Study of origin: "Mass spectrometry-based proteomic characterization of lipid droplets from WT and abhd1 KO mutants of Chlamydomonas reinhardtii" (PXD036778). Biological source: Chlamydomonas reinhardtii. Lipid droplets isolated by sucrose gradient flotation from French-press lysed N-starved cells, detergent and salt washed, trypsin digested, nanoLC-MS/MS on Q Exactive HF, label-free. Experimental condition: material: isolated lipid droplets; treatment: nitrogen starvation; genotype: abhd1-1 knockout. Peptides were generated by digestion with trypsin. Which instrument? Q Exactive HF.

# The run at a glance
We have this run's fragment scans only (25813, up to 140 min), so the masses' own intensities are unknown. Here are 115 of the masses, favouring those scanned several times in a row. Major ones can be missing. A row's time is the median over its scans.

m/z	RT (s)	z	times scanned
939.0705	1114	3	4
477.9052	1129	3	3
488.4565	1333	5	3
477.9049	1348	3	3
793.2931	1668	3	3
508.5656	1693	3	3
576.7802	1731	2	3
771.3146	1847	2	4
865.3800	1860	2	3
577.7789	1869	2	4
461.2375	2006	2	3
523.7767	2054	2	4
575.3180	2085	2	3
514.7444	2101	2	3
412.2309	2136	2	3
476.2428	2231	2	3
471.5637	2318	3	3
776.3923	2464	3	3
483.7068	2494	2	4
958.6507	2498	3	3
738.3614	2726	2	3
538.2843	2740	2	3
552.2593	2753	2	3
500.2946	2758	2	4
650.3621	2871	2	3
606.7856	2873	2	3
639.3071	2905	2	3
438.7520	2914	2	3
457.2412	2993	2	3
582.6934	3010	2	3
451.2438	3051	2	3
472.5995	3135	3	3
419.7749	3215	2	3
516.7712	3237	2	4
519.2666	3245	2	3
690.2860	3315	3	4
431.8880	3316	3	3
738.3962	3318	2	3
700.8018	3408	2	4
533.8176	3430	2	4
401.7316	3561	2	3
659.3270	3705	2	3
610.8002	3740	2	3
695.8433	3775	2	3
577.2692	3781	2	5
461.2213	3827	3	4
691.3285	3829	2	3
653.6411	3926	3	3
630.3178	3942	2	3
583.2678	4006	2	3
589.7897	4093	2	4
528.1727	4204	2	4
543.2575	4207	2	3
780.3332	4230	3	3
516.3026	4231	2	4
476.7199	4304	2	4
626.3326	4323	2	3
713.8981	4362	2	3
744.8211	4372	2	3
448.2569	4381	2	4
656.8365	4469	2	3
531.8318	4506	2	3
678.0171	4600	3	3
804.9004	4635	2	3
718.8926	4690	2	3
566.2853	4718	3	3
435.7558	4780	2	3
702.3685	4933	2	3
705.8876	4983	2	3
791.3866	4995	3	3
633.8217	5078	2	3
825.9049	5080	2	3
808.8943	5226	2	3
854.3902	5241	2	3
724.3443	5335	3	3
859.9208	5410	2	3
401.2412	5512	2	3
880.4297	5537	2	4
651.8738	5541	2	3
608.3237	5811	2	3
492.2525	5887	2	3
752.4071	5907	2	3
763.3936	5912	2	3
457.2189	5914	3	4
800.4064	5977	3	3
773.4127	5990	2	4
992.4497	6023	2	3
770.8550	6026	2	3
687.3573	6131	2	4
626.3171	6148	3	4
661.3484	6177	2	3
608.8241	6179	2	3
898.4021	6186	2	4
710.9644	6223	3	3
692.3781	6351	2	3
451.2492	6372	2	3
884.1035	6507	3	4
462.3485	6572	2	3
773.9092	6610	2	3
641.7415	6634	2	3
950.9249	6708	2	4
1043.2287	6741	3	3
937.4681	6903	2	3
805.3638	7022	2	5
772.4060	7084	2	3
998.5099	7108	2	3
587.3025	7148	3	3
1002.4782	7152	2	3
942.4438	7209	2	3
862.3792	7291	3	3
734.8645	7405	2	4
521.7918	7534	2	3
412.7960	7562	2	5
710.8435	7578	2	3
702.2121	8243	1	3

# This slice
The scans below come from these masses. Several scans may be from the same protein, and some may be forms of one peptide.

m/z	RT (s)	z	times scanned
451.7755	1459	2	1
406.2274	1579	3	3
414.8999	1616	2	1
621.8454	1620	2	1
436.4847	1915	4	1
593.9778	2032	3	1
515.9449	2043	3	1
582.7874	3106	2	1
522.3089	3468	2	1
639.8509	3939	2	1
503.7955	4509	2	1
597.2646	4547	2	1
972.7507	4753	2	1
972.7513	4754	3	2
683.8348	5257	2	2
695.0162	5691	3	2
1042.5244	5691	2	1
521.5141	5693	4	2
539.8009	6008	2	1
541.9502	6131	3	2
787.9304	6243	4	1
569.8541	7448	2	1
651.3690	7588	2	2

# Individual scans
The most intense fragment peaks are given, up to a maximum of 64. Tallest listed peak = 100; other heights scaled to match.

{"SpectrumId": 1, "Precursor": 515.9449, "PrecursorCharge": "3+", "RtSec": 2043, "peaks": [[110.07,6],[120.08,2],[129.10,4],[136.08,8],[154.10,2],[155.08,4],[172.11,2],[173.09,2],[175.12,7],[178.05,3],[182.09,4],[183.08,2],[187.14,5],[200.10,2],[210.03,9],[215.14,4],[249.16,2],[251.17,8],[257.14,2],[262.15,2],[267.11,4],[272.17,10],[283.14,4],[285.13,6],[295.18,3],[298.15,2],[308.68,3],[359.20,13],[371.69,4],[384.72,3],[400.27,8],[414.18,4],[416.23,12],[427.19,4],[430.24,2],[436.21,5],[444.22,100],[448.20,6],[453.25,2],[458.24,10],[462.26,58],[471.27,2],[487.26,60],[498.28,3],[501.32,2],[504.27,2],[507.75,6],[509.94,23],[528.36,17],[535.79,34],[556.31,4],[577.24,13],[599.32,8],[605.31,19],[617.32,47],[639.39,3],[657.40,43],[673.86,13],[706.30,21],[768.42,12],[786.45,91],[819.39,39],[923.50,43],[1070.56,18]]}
Ions assigned:
175.12	y1 +R
272.17	y2 +P
400.27	y3 +K
528.36	y4 +K
657.40	y5 +E
786.45	y6 +E
923.50	y7 +H
462.26	y7++
535.79	y8++ +F
617.32	y9++ +Y
200.10	b2 +QA
384.72	y6-H2O++
453.25	y7-H2O++
182.09	b2-H2O
183.08	b2-NH3
295.18	b3-H2O
458.24	b4-H2O
605.31	b5-H2O
371.69	b6-H2O++
436.21	b7-H2O++
172.11	a2
509.94	precursor-H2O+++
257.14	int FH-CO
267.11	int HE
285.13	int FH
414.18	int FHE
448.20	int YFH
577.24	int YFHE
110.07	Imm-H
120.08	Imm-F
136.08	Imm-Y
Candidate: QAIYFHEEKKPR
Probability: 99%
Protein: Phospholipid/glycerol acyltransferase domain-containing protein (CHLRE_05g248150v5, A0A2K3DS05)

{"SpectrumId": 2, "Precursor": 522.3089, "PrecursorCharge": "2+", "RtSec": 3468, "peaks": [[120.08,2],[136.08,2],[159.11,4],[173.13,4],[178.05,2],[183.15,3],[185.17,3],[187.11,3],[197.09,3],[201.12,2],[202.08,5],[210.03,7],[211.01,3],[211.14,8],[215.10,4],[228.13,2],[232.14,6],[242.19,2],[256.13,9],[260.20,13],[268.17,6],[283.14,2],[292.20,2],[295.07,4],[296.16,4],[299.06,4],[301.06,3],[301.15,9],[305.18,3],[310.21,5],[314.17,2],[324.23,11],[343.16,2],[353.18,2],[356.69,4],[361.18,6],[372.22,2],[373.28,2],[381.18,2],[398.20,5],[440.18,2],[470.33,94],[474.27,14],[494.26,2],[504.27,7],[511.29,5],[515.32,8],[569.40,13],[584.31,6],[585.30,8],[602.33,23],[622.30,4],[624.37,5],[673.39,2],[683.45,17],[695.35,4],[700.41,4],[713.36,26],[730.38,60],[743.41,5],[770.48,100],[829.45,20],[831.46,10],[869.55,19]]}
Ions assigned:
260.20	y2 +LK
373.28	y3 +I
470.33	y4 +P
569.40	y5 +V
683.45	y6 +N
770.48	y7 +S
869.55	y8 +V
242.19	y2-H2O
256.13	b3-H2O
343.16	b4-H2O
159.11	int SV-CO
183.15	int PI-CO
187.11	int SV
202.08	int SN
211.14	int PI
283.14	int VSN-H2O
301.15	int VSN
310.21	int VPI
324.23	int PIL
398.20	int SNVP
Candidate: SSVSNVPILK
Probability: 99%
Protein: Phospholipid/glycerol acyltransferase domain-containing protein (CHLRE_05g248150v5, A0A2K3DS05)

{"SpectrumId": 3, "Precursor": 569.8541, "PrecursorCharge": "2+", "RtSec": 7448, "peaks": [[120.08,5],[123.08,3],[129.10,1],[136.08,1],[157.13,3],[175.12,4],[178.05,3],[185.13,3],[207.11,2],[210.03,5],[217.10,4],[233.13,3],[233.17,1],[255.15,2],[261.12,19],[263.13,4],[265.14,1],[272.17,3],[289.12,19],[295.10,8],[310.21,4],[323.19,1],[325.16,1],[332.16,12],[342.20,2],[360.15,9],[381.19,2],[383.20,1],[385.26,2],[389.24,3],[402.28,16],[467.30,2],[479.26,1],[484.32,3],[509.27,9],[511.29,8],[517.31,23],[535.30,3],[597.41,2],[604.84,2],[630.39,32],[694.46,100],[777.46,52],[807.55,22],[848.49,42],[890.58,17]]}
Ions assigned:
175.12	y1 +R
272.17	y2 +P
385.26	y3 +I
484.32	y4 +V
597.41	y5 +L
694.46	y6 +P
807.55	y7 +L
185.13	b2 +AI
332.16	b3 +M(+15.99)
255.15	y2-NH3
467.30	y4-NH3
890.58	y8-CH4SO
157.13	a2
310.21	int PLV
Candidate: AIM(+15.99)LPLVIPR
Probability: 99%
Protein: Phospholipid/glycerol acyltransferase domain-containing protein (CHLRE_05g248150v5, A0A2K3DS05)

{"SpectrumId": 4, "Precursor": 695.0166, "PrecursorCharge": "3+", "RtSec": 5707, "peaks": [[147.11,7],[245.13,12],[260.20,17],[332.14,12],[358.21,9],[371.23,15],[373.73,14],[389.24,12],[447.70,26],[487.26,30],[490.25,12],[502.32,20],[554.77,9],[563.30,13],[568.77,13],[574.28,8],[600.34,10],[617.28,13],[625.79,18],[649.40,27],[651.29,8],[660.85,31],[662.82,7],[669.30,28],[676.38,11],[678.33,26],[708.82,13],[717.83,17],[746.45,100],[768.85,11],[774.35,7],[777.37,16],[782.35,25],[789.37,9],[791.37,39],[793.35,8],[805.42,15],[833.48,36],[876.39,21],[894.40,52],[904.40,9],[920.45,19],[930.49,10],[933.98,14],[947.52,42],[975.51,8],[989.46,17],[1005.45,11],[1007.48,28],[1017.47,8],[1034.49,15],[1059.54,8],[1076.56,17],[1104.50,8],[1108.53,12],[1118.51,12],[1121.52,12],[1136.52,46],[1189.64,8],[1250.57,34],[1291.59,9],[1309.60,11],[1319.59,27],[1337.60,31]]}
Ions assigned:
147.11	y1 +K
260.20	y2 +L
389.24	y3 +E
502.32	y4 +I
649.40	y5 +F
746.45	y6 +P
373.73	y6++
833.48	y7 +S
947.52	y8 +N
1076.56	y9 +E
1189.64	y10 +L
933.98	y15++
894.40	b7
447.70	b7++
1007.48	b8 +L
1136.52	b9 +E
568.77	b9++
1250.57	b10 +N
625.79	b10++
1337.60	b11 +S
669.30	b11++
717.83	b12++ +P
791.37	b13++ +F
371.23	y3-H2O
930.49	y8-NH3
1059.54	y9-NH3
876.39	b7-H2O
989.46	b8-H2O
1118.51	b9-H2O
1319.59	b11-H2O
708.82	b12-H2O++
782.35	b13-H2O++
1108.53	a9
1309.60	a11
245.13	int PF
358.21	int PFI
487.26	int PFIE
563.30	int DKRY
600.34	int PFIEL
Candidate: TDDKRYDLENSPFIELK
Probability: 99%
Protein: Phospholipid/glycerol acyltransferase domain-containing protein (CHLRE_05g248150v5, A0A2K3DS05)

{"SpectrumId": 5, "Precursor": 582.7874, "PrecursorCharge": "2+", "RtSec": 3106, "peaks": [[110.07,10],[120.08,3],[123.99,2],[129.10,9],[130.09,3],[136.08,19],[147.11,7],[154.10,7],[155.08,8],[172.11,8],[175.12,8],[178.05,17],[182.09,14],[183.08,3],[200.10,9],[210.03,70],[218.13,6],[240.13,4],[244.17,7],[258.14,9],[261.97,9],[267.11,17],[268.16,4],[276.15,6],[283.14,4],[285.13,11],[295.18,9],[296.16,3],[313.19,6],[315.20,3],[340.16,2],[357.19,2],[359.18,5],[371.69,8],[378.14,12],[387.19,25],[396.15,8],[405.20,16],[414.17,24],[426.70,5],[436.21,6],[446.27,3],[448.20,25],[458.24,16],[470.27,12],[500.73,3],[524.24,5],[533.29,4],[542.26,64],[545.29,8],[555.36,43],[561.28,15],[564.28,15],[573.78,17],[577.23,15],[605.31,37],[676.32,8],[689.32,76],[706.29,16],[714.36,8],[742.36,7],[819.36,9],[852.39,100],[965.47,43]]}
Relative to scan 1, the neutral mass is about 381.25 Da lighter. The peaks in common include that scan's b2. Moved by the same mass, divided by the ion's charge: scan 1's y4 to 147.11 (y1 here), y5 to 276.15 (y2 here), y6 to 405.20 (y3 here), y7 to 542.26 (y4 here), y9++ to 426.70 (y6++ here).
Ions assigned:
147.11	y1 +K
276.15	y2 +E
405.20	y3 +E
542.26	y4 +H
689.32	y5 +F
852.39	y6 +Y
426.70	y6++
965.47	y7 +I
200.10	b2 +QA
313.19	b3 +I
129.10	y1-H2O
130.09	y1-NH3
258.14	y2-H2O
387.19	y3-H2O
524.24	y4-H2O
182.09	b2-H2O
183.08	b2-NH3
295.18	b3-H2O
296.16	b3-NH3
458.24	b4-H2O
605.31	b5-H2O
742.36	b6-H2O
371.69	b6-H2O++
436.21	b7-H2O++
500.73	b8-H2O++
172.11	a2
573.78	precursor-H2O++
267.11	int HE
285.13	int FH
378.14	int HEE-H2O
396.15	int HEE
414.17	int FHE
448.20	int YFH
561.28	int IYFH
120.08	Imm-F
136.08	Imm-Y
Candidate: QAIYFHEEK
Probability: 99%
Protein: Phospholipid/glycerol acyltransferase domain-containing protein (CHLRE_05g248150v5, A0A2K3DS05)

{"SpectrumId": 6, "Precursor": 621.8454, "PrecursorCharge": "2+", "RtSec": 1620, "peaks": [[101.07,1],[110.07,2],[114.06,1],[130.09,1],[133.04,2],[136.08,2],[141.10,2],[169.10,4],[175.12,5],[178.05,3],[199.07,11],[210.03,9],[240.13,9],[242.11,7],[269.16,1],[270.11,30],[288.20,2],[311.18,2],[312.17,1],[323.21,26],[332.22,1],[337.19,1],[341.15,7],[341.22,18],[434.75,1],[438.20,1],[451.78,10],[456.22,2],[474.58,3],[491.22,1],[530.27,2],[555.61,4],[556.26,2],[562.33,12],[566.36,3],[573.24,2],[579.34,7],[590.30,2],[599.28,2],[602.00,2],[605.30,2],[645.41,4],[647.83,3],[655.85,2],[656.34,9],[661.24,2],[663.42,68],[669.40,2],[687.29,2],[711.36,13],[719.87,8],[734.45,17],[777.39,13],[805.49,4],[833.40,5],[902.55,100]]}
Ions assigned:
341.22	y3 +PPK
566.36	y5 +PK
663.42	y6 +P
332.22	y6++
734.45	y7 +A
805.49	y8 +A
902.55	y9 +P
451.78	y9++
199.07	b2 +(+26.02)-DG
270.11	b3 +A
341.15	b4 +A
438.20	b5 +P
130.09	y1-NH3
323.21	y3-H2O
491.22	b6-H2O
114.06	a1
242.11	a3
141.10	int AP-CO
169.10	int AP
240.13	int AAP
337.19	int PAAP
Candidate: (+26.02)-DGAAPAAPPKPPK
Probability: 80%
Protein: Phospholipid/glycerol acyltransferase domain-containing protein (CHLRE_05g248150v5, A0A2K3DS05), if the peptide is right

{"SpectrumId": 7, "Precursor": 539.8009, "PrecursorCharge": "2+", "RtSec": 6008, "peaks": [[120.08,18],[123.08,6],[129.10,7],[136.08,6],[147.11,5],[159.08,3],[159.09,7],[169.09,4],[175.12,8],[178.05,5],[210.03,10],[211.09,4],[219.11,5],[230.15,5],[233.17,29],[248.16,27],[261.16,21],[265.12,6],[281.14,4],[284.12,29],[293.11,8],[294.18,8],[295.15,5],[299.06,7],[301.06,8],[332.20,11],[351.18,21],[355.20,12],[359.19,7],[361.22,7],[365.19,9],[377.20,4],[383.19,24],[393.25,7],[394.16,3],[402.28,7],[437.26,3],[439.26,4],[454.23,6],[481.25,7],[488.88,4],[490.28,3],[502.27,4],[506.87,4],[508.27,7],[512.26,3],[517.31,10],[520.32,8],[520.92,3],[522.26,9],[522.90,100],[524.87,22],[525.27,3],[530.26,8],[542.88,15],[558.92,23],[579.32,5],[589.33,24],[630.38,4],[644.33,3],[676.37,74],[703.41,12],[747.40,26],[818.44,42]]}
Ions assigned:
147.11	y1 +K
294.18	y2 +F
393.25	y3 +V
508.27	y4 +D
579.32	y5 +A
676.37	y6 +P
747.40	y7 +A
818.44	y8 +A
261.16	b2 +LF
332.20	b3 +A
129.10	y1-H2O
233.17	a2
284.12	int PAD
383.19	int PADV
530.26	int PADVF
120.08	Imm-F
Candidate: LFAAPADVFK
Probability: 99%
Protein: Uncharacterized protein (CHLRE_13g575701v5, A8HT55)

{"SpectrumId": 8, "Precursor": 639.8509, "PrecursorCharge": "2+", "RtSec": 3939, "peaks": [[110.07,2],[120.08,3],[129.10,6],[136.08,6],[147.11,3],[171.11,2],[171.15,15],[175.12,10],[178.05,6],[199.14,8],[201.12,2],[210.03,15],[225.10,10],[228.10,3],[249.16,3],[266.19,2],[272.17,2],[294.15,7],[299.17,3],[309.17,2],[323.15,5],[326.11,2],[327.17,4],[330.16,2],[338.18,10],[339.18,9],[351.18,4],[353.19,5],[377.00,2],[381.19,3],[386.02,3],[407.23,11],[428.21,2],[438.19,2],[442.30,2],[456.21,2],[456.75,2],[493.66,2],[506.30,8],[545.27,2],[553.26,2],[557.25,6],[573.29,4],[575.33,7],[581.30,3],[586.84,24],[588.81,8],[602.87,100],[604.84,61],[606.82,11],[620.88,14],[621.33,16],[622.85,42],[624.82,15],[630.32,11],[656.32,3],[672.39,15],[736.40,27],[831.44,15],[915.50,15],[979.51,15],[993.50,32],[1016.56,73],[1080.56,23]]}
Ions assigned:
147.11	y1 +K
294.15	y2 +M(+15.99)
407.23	y3 +L
506.30	y4 +V
736.40	y6 +TE
979.51	y9 +GSV
1080.56	y10 +T
199.14	b2 +VV
129.10	y1-H2O
442.30	y4-CH4SO
1016.56	y10-CH4SO
171.15	a2
Candidate: VVTGSVTEVLM(+15.99)K
Probability: 99%
Protein: Phospholipid/glycerol acyltransferase domain-containing protein (CHLRE_05g248150v5, A0A2K3DS05)

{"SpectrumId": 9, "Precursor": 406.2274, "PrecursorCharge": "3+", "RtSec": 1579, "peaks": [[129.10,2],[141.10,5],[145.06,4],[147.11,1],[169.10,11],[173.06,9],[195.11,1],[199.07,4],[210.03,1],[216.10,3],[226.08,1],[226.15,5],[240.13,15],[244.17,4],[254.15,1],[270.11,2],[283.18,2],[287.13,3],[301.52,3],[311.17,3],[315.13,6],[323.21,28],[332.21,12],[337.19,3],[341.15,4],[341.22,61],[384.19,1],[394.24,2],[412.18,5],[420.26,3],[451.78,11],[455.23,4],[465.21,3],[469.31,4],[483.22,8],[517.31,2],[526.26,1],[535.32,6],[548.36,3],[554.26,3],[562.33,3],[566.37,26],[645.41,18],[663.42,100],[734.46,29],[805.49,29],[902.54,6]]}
Ions assigned:
147.11	y1 +K
244.17	y2 +P
341.22	y3 +P
469.31	y4 +K
566.37	y5 +P
663.42	y6 +P
332.21	y6++
734.46	y7 +A
805.49	y8 +A
902.54	y9 +P
451.78	y9++
173.06	b2 +DG
315.13	b4 +AA
412.18	b5 +P
483.22	b6 +A
554.26	b7 +A
129.10	y1-H2O
226.15	y2-H2O
323.21	y3-H2O
226.08	b3-H2O
465.21	b6-H2O
145.06	a2
216.10	a3
287.13	a4
384.19	a5
455.23	a6
526.26	a7
141.10	int AP-CO
169.10	int AP
195.11	int PP
240.13	int AAP
311.17	int AAPA
337.19	int PAAP
394.24	int APPK
420.26	int PPKP
562.33	int PAAPPK
Candidate: DGAAPAAPPKPPK
Probability: 99%
Protein: Phospholipid/glycerol acyltransferase domain-containing protein (CHLRE_05g248150v5, A0A2K3DS05)

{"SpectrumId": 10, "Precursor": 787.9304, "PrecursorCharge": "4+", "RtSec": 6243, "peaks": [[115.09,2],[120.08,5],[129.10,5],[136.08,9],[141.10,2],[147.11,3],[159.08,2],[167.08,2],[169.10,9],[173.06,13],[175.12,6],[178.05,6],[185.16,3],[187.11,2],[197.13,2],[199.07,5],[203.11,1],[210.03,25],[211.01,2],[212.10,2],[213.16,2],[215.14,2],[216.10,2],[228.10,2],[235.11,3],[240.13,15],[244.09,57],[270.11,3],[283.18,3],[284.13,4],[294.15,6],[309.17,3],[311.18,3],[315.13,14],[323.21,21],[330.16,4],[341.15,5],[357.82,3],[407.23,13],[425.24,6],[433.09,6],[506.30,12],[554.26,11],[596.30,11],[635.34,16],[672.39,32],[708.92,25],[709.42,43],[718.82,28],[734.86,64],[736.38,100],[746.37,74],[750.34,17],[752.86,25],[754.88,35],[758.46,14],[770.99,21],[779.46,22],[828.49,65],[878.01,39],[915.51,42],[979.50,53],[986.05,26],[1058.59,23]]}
Against scan 8, this peptide measures about 1870.01 Da heavier. Recurring here: that scan's y1, y2, y3, y4 and y9.
Ions assigned:
147.11	y1 +K
294.15	y2 +M(+15.99)
407.23	y3 +L
506.30	y4 +V
635.34	y5 +E
736.38	y6 +T
979.50	y9 +GSV
173.06	b2 +DG
244.09	b3 +A
315.13	b4 +A
554.26	b7 +PAA
129.10	y1-H2O
309.17	y5-H2O++
672.39	y6-CH4SO
915.51	y9-CH4SO
216.10	a3
240.13	int AAP
323.21	int PPK
330.16	int VTE
136.08	Imm-Y
Candidate: DGAAPAAPPKPPKKNPVAYVVTGSVTEVLM(+15.99)K
Probability: 90%
Protein: Phospholipid/glycerol acyltransferase domain-containing protein (CHLRE_05g248150v5, A0A2K3DS05)

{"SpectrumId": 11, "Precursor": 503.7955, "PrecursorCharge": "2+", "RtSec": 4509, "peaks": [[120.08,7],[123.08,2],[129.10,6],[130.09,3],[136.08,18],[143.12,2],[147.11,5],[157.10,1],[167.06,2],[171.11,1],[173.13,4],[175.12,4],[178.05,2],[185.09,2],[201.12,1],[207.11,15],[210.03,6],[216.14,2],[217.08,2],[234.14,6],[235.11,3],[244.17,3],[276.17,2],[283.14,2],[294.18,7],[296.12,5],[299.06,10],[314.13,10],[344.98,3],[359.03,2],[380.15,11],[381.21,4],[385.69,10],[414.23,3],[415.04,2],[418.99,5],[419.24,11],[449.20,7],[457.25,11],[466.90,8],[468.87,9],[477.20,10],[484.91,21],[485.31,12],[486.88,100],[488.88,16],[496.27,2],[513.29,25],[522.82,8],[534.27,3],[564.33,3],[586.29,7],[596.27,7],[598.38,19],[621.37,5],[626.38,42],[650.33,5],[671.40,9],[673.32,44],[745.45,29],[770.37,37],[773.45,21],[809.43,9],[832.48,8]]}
Ions assigned:
147.11	y1 +K
234.14	y2 +S
381.21	y3 +F
414.23	b3 +RAW
513.29	b4 +V
626.38	b5 +L
773.45	b6 +F
129.10	y1-H2O
130.09	y1-NH3
216.14	y2-H2O
496.27	b4-NH3
598.38	a5
745.45	a6
120.08	Imm-F
Candidate: RAWVLFSK
Probability: 98%
Protein: Phospholipid/glycerol acyltransferase domain-containing protein (CHLRE_05g248150v5, A0A2K3DS05)

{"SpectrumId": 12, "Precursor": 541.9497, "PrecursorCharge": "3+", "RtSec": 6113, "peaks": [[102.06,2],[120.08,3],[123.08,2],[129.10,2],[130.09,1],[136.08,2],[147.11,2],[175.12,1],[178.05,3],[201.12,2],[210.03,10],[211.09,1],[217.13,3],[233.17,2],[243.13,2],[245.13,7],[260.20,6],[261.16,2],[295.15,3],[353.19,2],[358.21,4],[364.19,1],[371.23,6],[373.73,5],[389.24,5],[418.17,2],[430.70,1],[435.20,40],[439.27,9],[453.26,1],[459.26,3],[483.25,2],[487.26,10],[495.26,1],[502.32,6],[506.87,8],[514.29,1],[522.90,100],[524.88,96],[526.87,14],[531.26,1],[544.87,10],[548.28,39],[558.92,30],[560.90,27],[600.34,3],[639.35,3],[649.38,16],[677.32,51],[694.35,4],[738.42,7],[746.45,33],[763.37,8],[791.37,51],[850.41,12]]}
Against scan 4, this peptide measures about 459.20 Da lighter. Recurring here: that scan's y1, y2, y3, y4, y6 and y6++. Moved by the same mass: scan 4's b7 to 435.20 (b3 here), b8 to 548.28 (b4 here), b9 to 677.32 (b5 here), b10 to 791.37 (b6 here).
Ions assigned:
147.11	y1 +K
260.20	y2 +L
389.24	y3 +E
502.32	y4 +I
746.45	y6 +PF
373.73	y6++
435.20	b3 +RYD
548.28	b4 +L
677.32	b5 +E
791.37	b6 +N
129.10	y1-H2O
130.09	y1-NH3
371.23	y3-H2O
418.17	b3-NH3
531.26	b4-NH3
430.70	b7-H2O++
763.37	a6
217.13	int PF-CO
233.17	int FI-CO
243.13	int LE
245.13	int PF
261.16	int FI
358.21	int PFI
487.26	int PFIE
600.34	int PFIEL
102.06	Imm-E
120.08	Imm-F
136.08	Imm-Y
Candidate: RYDLENSPFIELK
Probability: 99%
Protein: Phospholipid/glycerol acyltransferase domain-containing protein (CHLRE_05g248150v5, A0A2K3DS05)

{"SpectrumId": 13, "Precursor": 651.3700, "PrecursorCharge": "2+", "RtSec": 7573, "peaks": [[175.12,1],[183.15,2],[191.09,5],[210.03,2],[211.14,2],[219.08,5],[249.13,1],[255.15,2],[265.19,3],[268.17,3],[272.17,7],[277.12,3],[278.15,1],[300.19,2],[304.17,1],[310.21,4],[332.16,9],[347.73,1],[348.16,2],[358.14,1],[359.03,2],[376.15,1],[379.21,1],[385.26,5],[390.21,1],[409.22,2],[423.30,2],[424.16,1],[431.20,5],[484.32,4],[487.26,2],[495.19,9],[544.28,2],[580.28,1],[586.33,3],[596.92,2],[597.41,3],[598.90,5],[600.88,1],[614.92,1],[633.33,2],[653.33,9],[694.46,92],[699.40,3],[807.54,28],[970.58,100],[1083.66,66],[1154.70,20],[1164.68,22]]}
Compared with scan 3, the neutral mass is about 163.03 Da heavier. Shared peaks include that scan's y1, y2, y3, y4, y5, y6 and y7. Moved by the same mass: that scan's b3 to 495.19 (b4 here).
Ions assigned:
175.12	y1 +R
272.17	y2 +P
385.26	y3 +I
484.32	y4 +V
597.41	y5 +L
694.46	y6 +P
347.73	y6++
807.54	y7 +L
970.58	y8 +M(+31.99)
1083.66	y9 +I
1154.70	y10 +A
219.08	b2 +M(+15.99)A
332.16	b3 +I
495.19	b4 +M(+31.99)
255.15	y2-NH3
268.17	b3-CH4SO
431.20	b4-CH4SO
544.28	b5-CH4SO
191.09	a2
304.17	a3
183.15	int LP-CO
211.14	int LP
249.13	int IM(+31.99)-CO
277.12	int IM(+31.99)
310.21	int PLV
348.16	int AIM(+31.99)
390.21	int IM(+31.99)L
423.30	int LPLV
487.26	int IM(+31.99)LP
Candidate: M(+15.99)AIM(+31.99)LPLVIPR
Probability: 90%
Protein: Phospholipid/glycerol acyltransferase domain-containing protein (CHLRE_05g248150v5, A0A2K3DS05)

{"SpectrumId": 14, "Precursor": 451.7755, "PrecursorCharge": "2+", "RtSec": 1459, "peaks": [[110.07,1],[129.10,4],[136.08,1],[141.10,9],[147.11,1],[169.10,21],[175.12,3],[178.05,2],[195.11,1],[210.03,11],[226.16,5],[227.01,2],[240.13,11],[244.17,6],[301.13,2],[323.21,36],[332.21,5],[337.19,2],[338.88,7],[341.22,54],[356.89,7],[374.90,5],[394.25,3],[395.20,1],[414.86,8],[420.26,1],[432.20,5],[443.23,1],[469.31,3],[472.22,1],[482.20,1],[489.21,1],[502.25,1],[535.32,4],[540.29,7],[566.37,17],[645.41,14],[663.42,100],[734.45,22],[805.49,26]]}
Compared with scan 9, this peptide measures about 314.12 Da lighter. The peaks in common include scan 9's y2, y3, y4, y5, y6, y6++, y7 and y8. Moved by the same mass: scan 9's b6 to 169.10 (b2 here), b7 to 240.13 (b3 here).
Ions assigned:
147.11	y1 +K
244.17	y2 +P
341.22	y3 +P
469.31	y4 +K
566.37	y5 +P
663.42	y6 +P
332.21	y6++
734.45	y7 +A
805.49	y8 +A
169.10	b2 +PA
240.13	b3 +A
337.19	b4 +P
129.10	y1-H2O
226.16	y2-H2O
323.21	y3-H2O
141.10	a2
195.11	int PP
394.25	int APPK
Candidate: PAAPPKPPK
Probability: 99%
Protein: Phospholipid/glycerol acyltransferase domain-containing protein (CHLRE_05g248150v5, A0A2K3DS05)

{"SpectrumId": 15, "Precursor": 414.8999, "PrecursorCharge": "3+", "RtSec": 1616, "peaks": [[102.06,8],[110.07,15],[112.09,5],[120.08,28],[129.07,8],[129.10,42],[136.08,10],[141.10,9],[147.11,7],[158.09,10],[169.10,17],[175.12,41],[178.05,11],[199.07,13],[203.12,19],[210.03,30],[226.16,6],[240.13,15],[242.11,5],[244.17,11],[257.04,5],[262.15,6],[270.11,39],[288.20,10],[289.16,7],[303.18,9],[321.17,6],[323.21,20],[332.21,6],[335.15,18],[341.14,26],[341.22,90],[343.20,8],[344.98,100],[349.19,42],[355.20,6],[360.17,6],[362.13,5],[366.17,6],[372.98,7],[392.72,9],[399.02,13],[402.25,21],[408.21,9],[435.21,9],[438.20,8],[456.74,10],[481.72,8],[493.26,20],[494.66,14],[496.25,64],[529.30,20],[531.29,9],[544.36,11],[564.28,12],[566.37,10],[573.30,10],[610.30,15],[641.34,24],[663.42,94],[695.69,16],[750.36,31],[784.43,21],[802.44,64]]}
Compared with scan 9, the neutral mass is about 26.02 Da heavier. Recurring here: that scan's y1, y2, y3, y5, y6 and y6++. Shifted by that mass: that scan's b2 to 199.07, b4 to 341.14, b5 to 438.20.
Ions assigned:
147.11	y1 +K
244.17	y2 +P
341.22	y3 +P
566.37	y5 +PK
663.42	y6 +P
332.21	y6++
199.07	b2 +(+26.02)-DG
270.11	b3 +A
341.14	b4 +A
438.20	b5 +P
129.10	y1-H2O
226.16	y2-H2O
323.21	y3-H2O
242.11	a3
240.13	int AAP
Candidate: (+26.02)-DGAAPAAPPKPPK
Probability: 80%
Protein: Phospholipid/glycerol acyltransferase domain-containing protein (CHLRE_05g248150v5, A0A2K3DS05), if the peptide is right

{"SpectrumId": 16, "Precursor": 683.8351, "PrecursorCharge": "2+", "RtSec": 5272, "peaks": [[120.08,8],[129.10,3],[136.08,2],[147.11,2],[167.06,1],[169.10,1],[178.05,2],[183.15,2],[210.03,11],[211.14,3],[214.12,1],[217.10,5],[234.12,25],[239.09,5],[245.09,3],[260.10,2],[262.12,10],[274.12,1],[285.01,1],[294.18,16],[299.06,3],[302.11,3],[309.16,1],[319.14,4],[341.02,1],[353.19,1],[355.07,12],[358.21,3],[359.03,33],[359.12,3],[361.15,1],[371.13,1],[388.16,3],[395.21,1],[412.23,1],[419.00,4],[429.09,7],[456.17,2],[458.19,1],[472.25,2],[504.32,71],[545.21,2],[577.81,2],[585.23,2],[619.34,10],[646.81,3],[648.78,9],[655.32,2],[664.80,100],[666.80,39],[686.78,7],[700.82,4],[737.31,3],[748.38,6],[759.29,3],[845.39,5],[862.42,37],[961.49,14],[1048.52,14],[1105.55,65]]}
Ions assigned:
147.11	y1 +K
294.18	y2 +F
504.32	y4 +PI
619.34	y5 +D
748.38	y6 +E
862.42	y7 +N
961.49	y8 +V
1048.52	y9 +S
1105.55	y10 +G
262.12	b2 +NF
319.14	b3 +G
129.10	y1-H2O
845.39	y7-NH3
472.25	y8-H2O++
245.09	b2-NH3
302.11	b3-NH3
388.16	b4-H2O
234.12	a2
183.15	int PI-CO
211.14	int PI
214.12	int VN
358.21	int PIF
359.12	int NED
456.17	int NEDP
458.19	int VNED
120.08	Imm-F
Candidate: NFGSVNEDPIFK
Probability: 99%
Protein: Chlorophyll a-b binding protein, chloroplastic (LhcI-3, Q75VY8)

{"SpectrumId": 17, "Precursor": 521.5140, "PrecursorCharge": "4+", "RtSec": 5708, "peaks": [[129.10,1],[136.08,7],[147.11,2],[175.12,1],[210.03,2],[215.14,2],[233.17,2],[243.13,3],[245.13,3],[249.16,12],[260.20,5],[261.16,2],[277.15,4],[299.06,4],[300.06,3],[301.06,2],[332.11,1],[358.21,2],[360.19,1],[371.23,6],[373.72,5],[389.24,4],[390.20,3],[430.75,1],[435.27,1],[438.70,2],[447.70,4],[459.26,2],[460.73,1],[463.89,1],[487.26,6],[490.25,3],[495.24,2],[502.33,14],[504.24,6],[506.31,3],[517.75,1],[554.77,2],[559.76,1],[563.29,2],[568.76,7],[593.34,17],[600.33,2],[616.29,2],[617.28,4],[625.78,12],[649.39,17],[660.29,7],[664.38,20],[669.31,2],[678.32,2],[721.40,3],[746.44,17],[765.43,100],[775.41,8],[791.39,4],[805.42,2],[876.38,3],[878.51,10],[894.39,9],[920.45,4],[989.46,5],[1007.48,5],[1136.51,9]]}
The same neutral mass as scan 4, in a different charge state and at about the same time. Shared peaks include that scan's b11++, y1, y2, y3, y4, y5, y6 and y6++.
Ions assigned:
147.11	y1 +K
260.20	y2 +L
389.24	y3 +E
502.33	y4 +I
649.39	y5 +F
746.44	y6 +P
373.72	y6++
332.11	b3 +TDD
894.39	b7
447.70	b7++
1007.48	b8 +L
504.24	b8++
1136.51	b9 +E
568.76	b9++
625.78	b10++ +N
669.31	b11++ +S
129.10	y1-H2O
371.23	y3-H2O
876.38	b7-H2O
438.70	b7-H2O++
989.46	b8-H2O
495.24	b8-H2O++
559.76	b9-H2O++
617.28	b10-NH3++
660.29	b11-H2O++
358.21	int PFI
390.20	int FIE
487.26	int PFIE
563.29	int DKRY
600.33	int PFIEL
136.08	Imm-Y
Candidate: TDDKRYDLENSPFIELK
Probability: 99%
Protein: Phospholipid/glycerol acyltransferase domain-containing protein (CHLRE_05g248150v5, A0A2K3DS05)

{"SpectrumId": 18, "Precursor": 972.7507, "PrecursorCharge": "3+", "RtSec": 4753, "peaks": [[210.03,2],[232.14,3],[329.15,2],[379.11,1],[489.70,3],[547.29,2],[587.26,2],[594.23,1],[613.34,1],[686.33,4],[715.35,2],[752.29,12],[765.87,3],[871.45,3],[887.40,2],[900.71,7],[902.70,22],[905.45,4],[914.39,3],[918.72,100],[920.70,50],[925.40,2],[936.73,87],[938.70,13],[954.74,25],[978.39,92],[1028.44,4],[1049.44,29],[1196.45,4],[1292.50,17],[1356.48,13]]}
Ions assigned:
232.14	y2 +GR
594.23	y5 +C(+57.02)SD
752.29	y7 +GT
978.39	y9 +PE
489.70	y9++
1049.44	y10 +A
1196.45	y11 +M(+15.99)
1356.48	y12 +C(+57.02)
329.15	b3 +VND
1292.50	y12-CH4SO
925.40	b17-H2O++
379.11	int C(+57.02)M(+15.99)A
547.29	int PTYGK
587.26	int PGGFPM
Candidate: VNDPTYGKPGGFPMVC(+57.02)M(+15.99)APEGTC(+57.02)SDGR
Probability: 85%
Protein: Phospholipid/glycerol acyltransferase domain-containing protein (CHLRE_05g248150v5, A0A2K3DS05)

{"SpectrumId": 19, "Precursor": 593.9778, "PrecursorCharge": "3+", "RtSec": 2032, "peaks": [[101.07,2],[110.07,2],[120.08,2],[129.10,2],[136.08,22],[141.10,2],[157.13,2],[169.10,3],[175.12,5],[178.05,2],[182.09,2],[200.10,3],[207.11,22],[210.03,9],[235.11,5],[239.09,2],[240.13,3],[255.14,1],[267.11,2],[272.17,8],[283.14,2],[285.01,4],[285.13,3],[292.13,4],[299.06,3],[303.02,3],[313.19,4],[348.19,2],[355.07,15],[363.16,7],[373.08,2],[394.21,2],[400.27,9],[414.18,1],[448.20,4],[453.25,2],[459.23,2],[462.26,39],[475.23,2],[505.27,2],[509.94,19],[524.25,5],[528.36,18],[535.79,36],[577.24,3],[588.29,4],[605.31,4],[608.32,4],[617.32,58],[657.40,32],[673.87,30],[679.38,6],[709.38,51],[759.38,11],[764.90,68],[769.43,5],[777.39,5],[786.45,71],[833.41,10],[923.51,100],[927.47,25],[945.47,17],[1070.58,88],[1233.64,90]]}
Relative to scan 1, this peptide measures about 234.10 Da heavier. The peaks in common include that scan's y3, y4, y5, y6, y7, y7++, y8++ and y9++.
Ions assigned:
175.12	y1 +R
272.17	y2 +P
400.27	y3 +K
528.36	y4 +K
657.40	y5 +E
786.45	y6 +E
923.51	y7 +H
462.26	y7++
1070.58	y8 +F
535.79	y8++
1233.64	y9 +Y
617.32	y9++
673.87	y10++ +I
709.38	y11++ +A
235.11	b2 +AY
363.16	b3 +Q
255.14	y2-NH3
769.43	y6-NH3
453.25	y7-H2O++
608.32	y9-H2O++
764.90	y12-NH3++
207.11	a2
200.10	int QA
267.11	int HE
285.13	int FH
292.13	int YQ
313.19	int QAI
348.19	int AIY
414.18	int FHE
448.20	int YFH
524.25	int HEEK
577.24	int YFHE
101.07	Imm-Q
110.07	Imm-H
120.08	Imm-F
136.08	Imm-Y
Candidate: AYQAIYFHEEKKPR
Probability: 99%
Protein: Phospholipid/glycerol acyltransferase domain-containing protein (CHLRE_05g248150v5, A0A2K3DS05)

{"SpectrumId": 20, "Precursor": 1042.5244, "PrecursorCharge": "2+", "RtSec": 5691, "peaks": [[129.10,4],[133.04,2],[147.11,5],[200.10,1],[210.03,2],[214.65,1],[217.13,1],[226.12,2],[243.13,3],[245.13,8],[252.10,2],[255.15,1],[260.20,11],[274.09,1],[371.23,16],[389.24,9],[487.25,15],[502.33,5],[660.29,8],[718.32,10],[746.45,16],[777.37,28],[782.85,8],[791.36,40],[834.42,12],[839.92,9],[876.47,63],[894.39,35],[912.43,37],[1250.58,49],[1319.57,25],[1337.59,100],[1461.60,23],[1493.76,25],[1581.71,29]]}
Ions assigned:
147.11	y1 +K
260.20	y2 +L
389.24	y3 +E
502.33	y4 +I
746.45	y6 +PF
876.47	y14++
894.39	b7
1250.58	b10 +LEN
1337.59	b11 +S
1581.71	b13 +PF
791.36	b13++
912.43	b15++ +IE
129.10	y1-H2O
371.23	y3-H2O
1319.57	b11-H2O
660.29	b11-H2O++
782.85	b13-NH3++
217.13	int PF-CO
243.13	int LE
245.13	int PF
487.25	int PFIE
Candidate: TDDKRYDLENSPFIELK as its M+1 isotope
Probability: 99%
Protein: Phospholipid/glycerol acyltransferase domain-containing protein (CHLRE_05g248150v5, A0A2K3DS05)

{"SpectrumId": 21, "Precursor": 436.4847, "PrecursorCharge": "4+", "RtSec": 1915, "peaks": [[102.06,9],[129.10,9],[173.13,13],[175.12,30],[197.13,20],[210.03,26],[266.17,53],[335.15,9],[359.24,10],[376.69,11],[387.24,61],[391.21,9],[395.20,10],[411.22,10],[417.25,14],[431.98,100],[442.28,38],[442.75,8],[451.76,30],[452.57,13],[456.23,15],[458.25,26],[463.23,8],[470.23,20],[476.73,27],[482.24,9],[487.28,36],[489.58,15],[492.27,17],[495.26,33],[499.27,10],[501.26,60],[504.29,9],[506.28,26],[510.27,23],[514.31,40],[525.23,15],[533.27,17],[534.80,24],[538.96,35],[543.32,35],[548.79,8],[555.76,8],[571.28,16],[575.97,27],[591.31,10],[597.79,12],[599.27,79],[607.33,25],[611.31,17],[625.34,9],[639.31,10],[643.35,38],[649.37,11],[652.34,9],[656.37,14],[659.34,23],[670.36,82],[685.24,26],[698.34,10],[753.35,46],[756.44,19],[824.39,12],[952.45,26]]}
Ions assigned:
175.12	y1 +R
266.17	y4++ +SRI
387.24	y6++ +LE
451.76	y7++ +E
487.28	y8++ +A
458.25	y11+++ +REN
501.26	y12+++ +E
538.96	y13+++ +L
514.31	y4-NH3
643.35	y5-NH3
756.44	y6-NH3
442.75	y7-H2O++
510.27	b4-NH3
639.31	b5-NH3
753.35	b6-NH3
376.69	b6-H2O++
824.39	b7-NH3
952.45	b8-H2O
476.73	b8-H2O++
533.27	b9-H2O++
597.79	b10-H2O++
431.98	precursor-H2O++++
102.06	Imm-E
Candidate: QLERENAELESRIR
Probability: 99%

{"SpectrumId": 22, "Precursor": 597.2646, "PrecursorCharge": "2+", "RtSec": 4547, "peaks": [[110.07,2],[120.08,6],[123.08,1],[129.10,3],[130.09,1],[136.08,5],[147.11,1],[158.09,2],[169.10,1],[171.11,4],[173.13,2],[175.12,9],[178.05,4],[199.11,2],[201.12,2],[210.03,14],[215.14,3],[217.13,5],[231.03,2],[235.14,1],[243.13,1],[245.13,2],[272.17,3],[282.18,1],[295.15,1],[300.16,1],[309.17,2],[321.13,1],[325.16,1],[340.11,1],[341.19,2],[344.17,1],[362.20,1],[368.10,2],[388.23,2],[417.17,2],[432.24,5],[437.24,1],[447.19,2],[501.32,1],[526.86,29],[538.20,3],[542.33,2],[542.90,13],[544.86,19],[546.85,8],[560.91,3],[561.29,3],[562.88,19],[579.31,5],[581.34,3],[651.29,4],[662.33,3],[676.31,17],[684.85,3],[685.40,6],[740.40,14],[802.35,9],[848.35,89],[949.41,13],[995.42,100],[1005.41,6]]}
Ions assigned:
175.12	y1 +R
432.24	y3 +AW
561.29	y4 +E
676.31	y5 +S(+27.99)
848.35	y7 +GD
995.42	y8 +F
199.11	b2 +TP
158.09	y1-NH3
344.17	y2-NH3
171.11	a2
217.13	int PF-CO
245.13	int PF
417.17	int PFGD
120.08	Imm-F
Candidate: TPFGDS(+27.99)EAWR
Probability: 90%
Protein: Phospholipid/glycerol acyltransferase domain-containing protein (CHLRE_05g248150v5, A0A2K3DS05)

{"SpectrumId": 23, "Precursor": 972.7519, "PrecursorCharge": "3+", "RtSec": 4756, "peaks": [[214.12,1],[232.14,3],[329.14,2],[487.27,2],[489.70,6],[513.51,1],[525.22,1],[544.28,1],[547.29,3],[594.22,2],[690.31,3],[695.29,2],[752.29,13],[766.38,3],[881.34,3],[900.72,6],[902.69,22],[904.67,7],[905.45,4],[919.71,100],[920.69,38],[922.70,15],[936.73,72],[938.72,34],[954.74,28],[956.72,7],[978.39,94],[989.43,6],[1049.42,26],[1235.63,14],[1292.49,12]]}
The same precursor as scan 18 and at about the same time. A modification may sit on another residue here, which would move the fragments between the two sites. Recurring here: that scan's b3, y2, y5, y7, y9, y9++ and y10.
Ions assigned:
232.14	y2 +GR
594.22	y5 +C(+57.02)SD
752.29	y7 +GT
881.34	y8 +E
978.39	y9 +P
489.70	y9++
1049.42	y10 +A
525.22	y10++
214.12	b2 +VN
329.14	b3 +D
690.31	b6 +PTY
547.29	int PTYGK
Candidate: VNDPTYGKPGGFPM(+15.99)VC(+57.02)MAPEGTC(+57.02)SDGR
Probability: 60%
Runners-up: VNDPTYGKPGGFPMVC(+57.02)M(+15.99)APEGTC(+57.02)SDGR 25%
Protein: Phospholipid/glycerol acyltransferase domain-containing protein (CHLRE_05g248150v5, A0A2K3DS05)

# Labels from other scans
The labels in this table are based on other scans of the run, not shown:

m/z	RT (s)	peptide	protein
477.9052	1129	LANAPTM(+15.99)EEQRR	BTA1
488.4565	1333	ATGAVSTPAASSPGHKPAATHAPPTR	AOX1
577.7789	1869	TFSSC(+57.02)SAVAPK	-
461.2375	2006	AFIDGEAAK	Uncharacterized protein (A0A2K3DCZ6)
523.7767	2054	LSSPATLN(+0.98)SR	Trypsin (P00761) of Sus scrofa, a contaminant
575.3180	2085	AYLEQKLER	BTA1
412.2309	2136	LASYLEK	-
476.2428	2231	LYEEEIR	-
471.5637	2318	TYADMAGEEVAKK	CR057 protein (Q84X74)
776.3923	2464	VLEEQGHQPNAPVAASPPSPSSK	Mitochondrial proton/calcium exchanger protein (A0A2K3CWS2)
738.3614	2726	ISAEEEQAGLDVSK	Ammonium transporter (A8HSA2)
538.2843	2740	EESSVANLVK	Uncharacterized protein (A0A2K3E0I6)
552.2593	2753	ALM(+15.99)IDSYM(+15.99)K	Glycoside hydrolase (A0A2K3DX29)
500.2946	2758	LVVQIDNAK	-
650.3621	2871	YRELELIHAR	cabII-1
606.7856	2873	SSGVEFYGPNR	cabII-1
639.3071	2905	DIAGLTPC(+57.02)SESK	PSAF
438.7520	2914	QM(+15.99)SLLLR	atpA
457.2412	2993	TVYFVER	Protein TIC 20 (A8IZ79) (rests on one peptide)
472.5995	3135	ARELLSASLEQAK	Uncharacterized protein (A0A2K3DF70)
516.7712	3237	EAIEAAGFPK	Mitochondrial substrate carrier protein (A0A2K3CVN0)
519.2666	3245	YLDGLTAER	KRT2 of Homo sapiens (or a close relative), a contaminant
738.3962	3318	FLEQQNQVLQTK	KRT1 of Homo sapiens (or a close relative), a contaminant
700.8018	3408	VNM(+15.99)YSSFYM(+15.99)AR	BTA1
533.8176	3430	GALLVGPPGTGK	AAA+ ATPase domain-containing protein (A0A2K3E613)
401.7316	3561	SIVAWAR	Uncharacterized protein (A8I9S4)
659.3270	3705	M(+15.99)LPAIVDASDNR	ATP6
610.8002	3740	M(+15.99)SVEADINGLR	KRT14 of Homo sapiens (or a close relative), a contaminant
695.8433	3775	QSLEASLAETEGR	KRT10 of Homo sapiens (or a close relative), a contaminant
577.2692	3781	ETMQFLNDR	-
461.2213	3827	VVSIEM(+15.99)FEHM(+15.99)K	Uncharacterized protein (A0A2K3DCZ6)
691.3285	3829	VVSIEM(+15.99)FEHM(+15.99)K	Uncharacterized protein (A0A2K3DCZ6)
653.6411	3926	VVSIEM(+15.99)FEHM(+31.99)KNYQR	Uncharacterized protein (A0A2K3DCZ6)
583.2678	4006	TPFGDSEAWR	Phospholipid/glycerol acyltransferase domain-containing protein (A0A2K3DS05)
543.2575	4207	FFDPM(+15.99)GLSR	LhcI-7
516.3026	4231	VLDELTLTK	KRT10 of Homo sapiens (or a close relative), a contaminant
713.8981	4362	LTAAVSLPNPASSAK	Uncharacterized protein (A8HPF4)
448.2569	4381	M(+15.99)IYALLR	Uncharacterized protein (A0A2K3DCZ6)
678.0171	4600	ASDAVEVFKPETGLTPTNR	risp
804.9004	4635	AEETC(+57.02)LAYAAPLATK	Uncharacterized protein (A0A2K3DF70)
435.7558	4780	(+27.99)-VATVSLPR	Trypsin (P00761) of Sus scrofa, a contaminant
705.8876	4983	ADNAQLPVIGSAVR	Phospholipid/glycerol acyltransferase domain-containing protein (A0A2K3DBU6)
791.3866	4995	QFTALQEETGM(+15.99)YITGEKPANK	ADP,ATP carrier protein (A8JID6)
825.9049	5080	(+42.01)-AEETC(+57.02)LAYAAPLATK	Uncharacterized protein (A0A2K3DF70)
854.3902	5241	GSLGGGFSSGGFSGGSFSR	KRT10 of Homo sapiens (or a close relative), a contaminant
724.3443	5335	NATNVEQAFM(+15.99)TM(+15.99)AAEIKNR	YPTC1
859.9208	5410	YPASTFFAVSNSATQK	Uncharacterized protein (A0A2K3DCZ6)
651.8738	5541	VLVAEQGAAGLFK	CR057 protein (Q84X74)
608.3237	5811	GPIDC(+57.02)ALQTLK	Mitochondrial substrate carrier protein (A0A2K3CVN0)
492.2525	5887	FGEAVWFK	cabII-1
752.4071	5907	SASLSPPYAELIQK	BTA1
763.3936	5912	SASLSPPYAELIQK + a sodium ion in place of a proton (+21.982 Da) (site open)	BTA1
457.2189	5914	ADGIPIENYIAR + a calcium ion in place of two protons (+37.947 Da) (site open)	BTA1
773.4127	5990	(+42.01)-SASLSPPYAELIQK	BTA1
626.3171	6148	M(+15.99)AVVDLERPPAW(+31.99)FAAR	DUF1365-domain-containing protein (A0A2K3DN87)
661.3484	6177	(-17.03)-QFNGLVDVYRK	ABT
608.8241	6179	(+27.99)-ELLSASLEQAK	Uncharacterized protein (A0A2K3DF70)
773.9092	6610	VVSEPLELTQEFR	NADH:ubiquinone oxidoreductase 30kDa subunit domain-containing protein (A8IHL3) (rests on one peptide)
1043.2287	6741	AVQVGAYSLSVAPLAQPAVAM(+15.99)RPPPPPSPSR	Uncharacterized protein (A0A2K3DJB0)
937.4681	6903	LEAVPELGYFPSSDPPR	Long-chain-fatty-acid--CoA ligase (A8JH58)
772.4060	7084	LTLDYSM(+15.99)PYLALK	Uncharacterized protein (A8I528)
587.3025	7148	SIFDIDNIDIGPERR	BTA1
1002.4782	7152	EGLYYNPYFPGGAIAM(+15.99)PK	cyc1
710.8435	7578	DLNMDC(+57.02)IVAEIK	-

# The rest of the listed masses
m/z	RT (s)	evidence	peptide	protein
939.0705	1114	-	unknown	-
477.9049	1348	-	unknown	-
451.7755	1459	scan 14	PAAPPKPPK	Phospholipid/glycerol acyltransferase domain-containing protein (A0A2K3DS05)
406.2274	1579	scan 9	DGAAPAAPPKPPK	Phospholipid/glycerol acyltransferase domain-containing protein (A0A2K3DS05)
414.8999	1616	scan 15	(+26.02)-DGAAPAAPPKPPK (uncertain)	Phospholipid/glycerol acyltransferase domain-containing protein (A0A2K3DS05), if the peptide is right
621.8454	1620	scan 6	(+26.02)-DGAAPAAPPKPPK (uncertain)	Phospholipid/glycerol acyltransferase domain-containing protein (A0A2K3DS05), if the peptide is right
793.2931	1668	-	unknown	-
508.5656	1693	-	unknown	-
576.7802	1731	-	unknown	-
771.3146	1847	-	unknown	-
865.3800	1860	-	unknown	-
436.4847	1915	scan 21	QLERENAELESRIR	-
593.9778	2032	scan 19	AYQAIYFHEEKKPR	Phospholipid/glycerol acyltransferase domain-containing protein (A0A2K3DS05)
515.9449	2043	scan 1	QAIYFHEEKKPR	Phospholipid/glycerol acyltransferase domain-containing protein (A0A2K3DS05)
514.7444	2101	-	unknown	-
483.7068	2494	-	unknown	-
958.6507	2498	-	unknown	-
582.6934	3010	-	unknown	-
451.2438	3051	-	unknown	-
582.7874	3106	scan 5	QAIYFHEEK	Phospholipid/glycerol acyltransferase domain-containing protein (A0A2K3DS05)
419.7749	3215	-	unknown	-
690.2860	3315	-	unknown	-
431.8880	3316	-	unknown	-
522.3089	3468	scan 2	SSVSNVPILK	Phospholipid/glycerol acyltransferase domain-containing protein (A0A2K3DS05)
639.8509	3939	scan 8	VVTGSVTEVLM(+15.99)K	Phospholipid/glycerol acyltransferase domain-containing protein (A0A2K3DS05)
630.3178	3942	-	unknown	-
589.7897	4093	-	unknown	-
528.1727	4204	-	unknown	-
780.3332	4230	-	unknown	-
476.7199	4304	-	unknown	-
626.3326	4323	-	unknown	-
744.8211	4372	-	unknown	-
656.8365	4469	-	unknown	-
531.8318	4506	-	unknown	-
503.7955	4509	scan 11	RAWVLFSK	Phospholipid/glycerol acyltransferase domain-containing protein (A0A2K3DS05)
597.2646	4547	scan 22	TPFGDS(+27.99)EAWR	Phospholipid/glycerol acyltransferase domain-containing protein (A0A2K3DS05)
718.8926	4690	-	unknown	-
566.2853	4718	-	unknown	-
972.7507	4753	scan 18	VNDPTYGKPGGFPMVC(+57.02)M(+15.99)APEGTC(+57.02)SDGR	Phospholipid/glycerol acyltransferase domain-containing protein (A0A2K3DS05)
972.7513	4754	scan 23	VNDPTYGKPGGFPM(+15.99)VC(+57.02)MAPEGTC(+57.02)SDGR (site uncertain)	Phospholipid/glycerol acyltransferase domain-containing protein (A0A2K3DS05)
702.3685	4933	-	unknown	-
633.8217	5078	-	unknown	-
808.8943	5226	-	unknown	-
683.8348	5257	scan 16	NFGSVNEDPIFK	LhcI-3
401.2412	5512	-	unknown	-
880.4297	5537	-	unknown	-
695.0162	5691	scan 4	TDDKRYDLENSPFIELK	Phospholipid/glycerol acyltransferase domain-containing protein (A0A2K3DS05)
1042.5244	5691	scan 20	TDDKRYDLENSPFIELK as its M+1 isotope	Phospholipid/glycerol acyltransferase domain-containing protein (A0A2K3DS05)
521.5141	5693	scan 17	TDDKRYDLENSPFIELK	Phospholipid/glycerol acyltransferase domain-containing protein (A0A2K3DS05)
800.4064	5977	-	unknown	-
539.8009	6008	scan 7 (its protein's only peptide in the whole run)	LFAAPADVFK	Uncharacterized protein (A8HT55) (rests on one peptide)
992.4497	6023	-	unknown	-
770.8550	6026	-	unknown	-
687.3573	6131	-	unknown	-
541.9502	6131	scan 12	RYDLENSPFIELK	Phospholipid/glycerol acyltransferase domain-containing protein (A0A2K3DS05)
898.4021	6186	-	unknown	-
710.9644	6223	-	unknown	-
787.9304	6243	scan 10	DGAAPAAPPKPPKKNPVAYVVTGSVTEVLM(+15.99)K	Phospholipid/glycerol acyltransferase domain-containing protein (A0A2K3DS05)
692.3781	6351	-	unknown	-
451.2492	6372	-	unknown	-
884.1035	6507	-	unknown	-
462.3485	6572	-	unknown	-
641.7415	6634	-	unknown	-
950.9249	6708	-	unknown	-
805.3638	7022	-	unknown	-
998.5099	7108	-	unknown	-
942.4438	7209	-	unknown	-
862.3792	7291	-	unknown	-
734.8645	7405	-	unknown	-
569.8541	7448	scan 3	AIM(+15.99)LPLVIPR	Phospholipid/glycerol acyltransferase domain-containing protein (A0A2K3DS05)
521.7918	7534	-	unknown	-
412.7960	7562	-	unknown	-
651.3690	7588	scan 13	M(+15.99)AIM(+31.99)LPLVIPR	Phospholipid/glycerol acyltransferase domain-containing protein (A0A2K3DS05)
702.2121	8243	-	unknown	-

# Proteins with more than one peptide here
- Scans 1, 2, 3, 4, 5, 8, 9, 10, 11, 12, 13, 14, 17, 18, 19, 20, 22 and 23: 15 peptides of Phospholipid/glycerol acyltransferase domain-containing protein (CHLRE_05g248150v5, A0A2K3DS05). These scans cover residues 13-50, 83-90, 147-156, 161-205 and 207-233 of its 370 residues. Scans 6 and 15 may belong here too.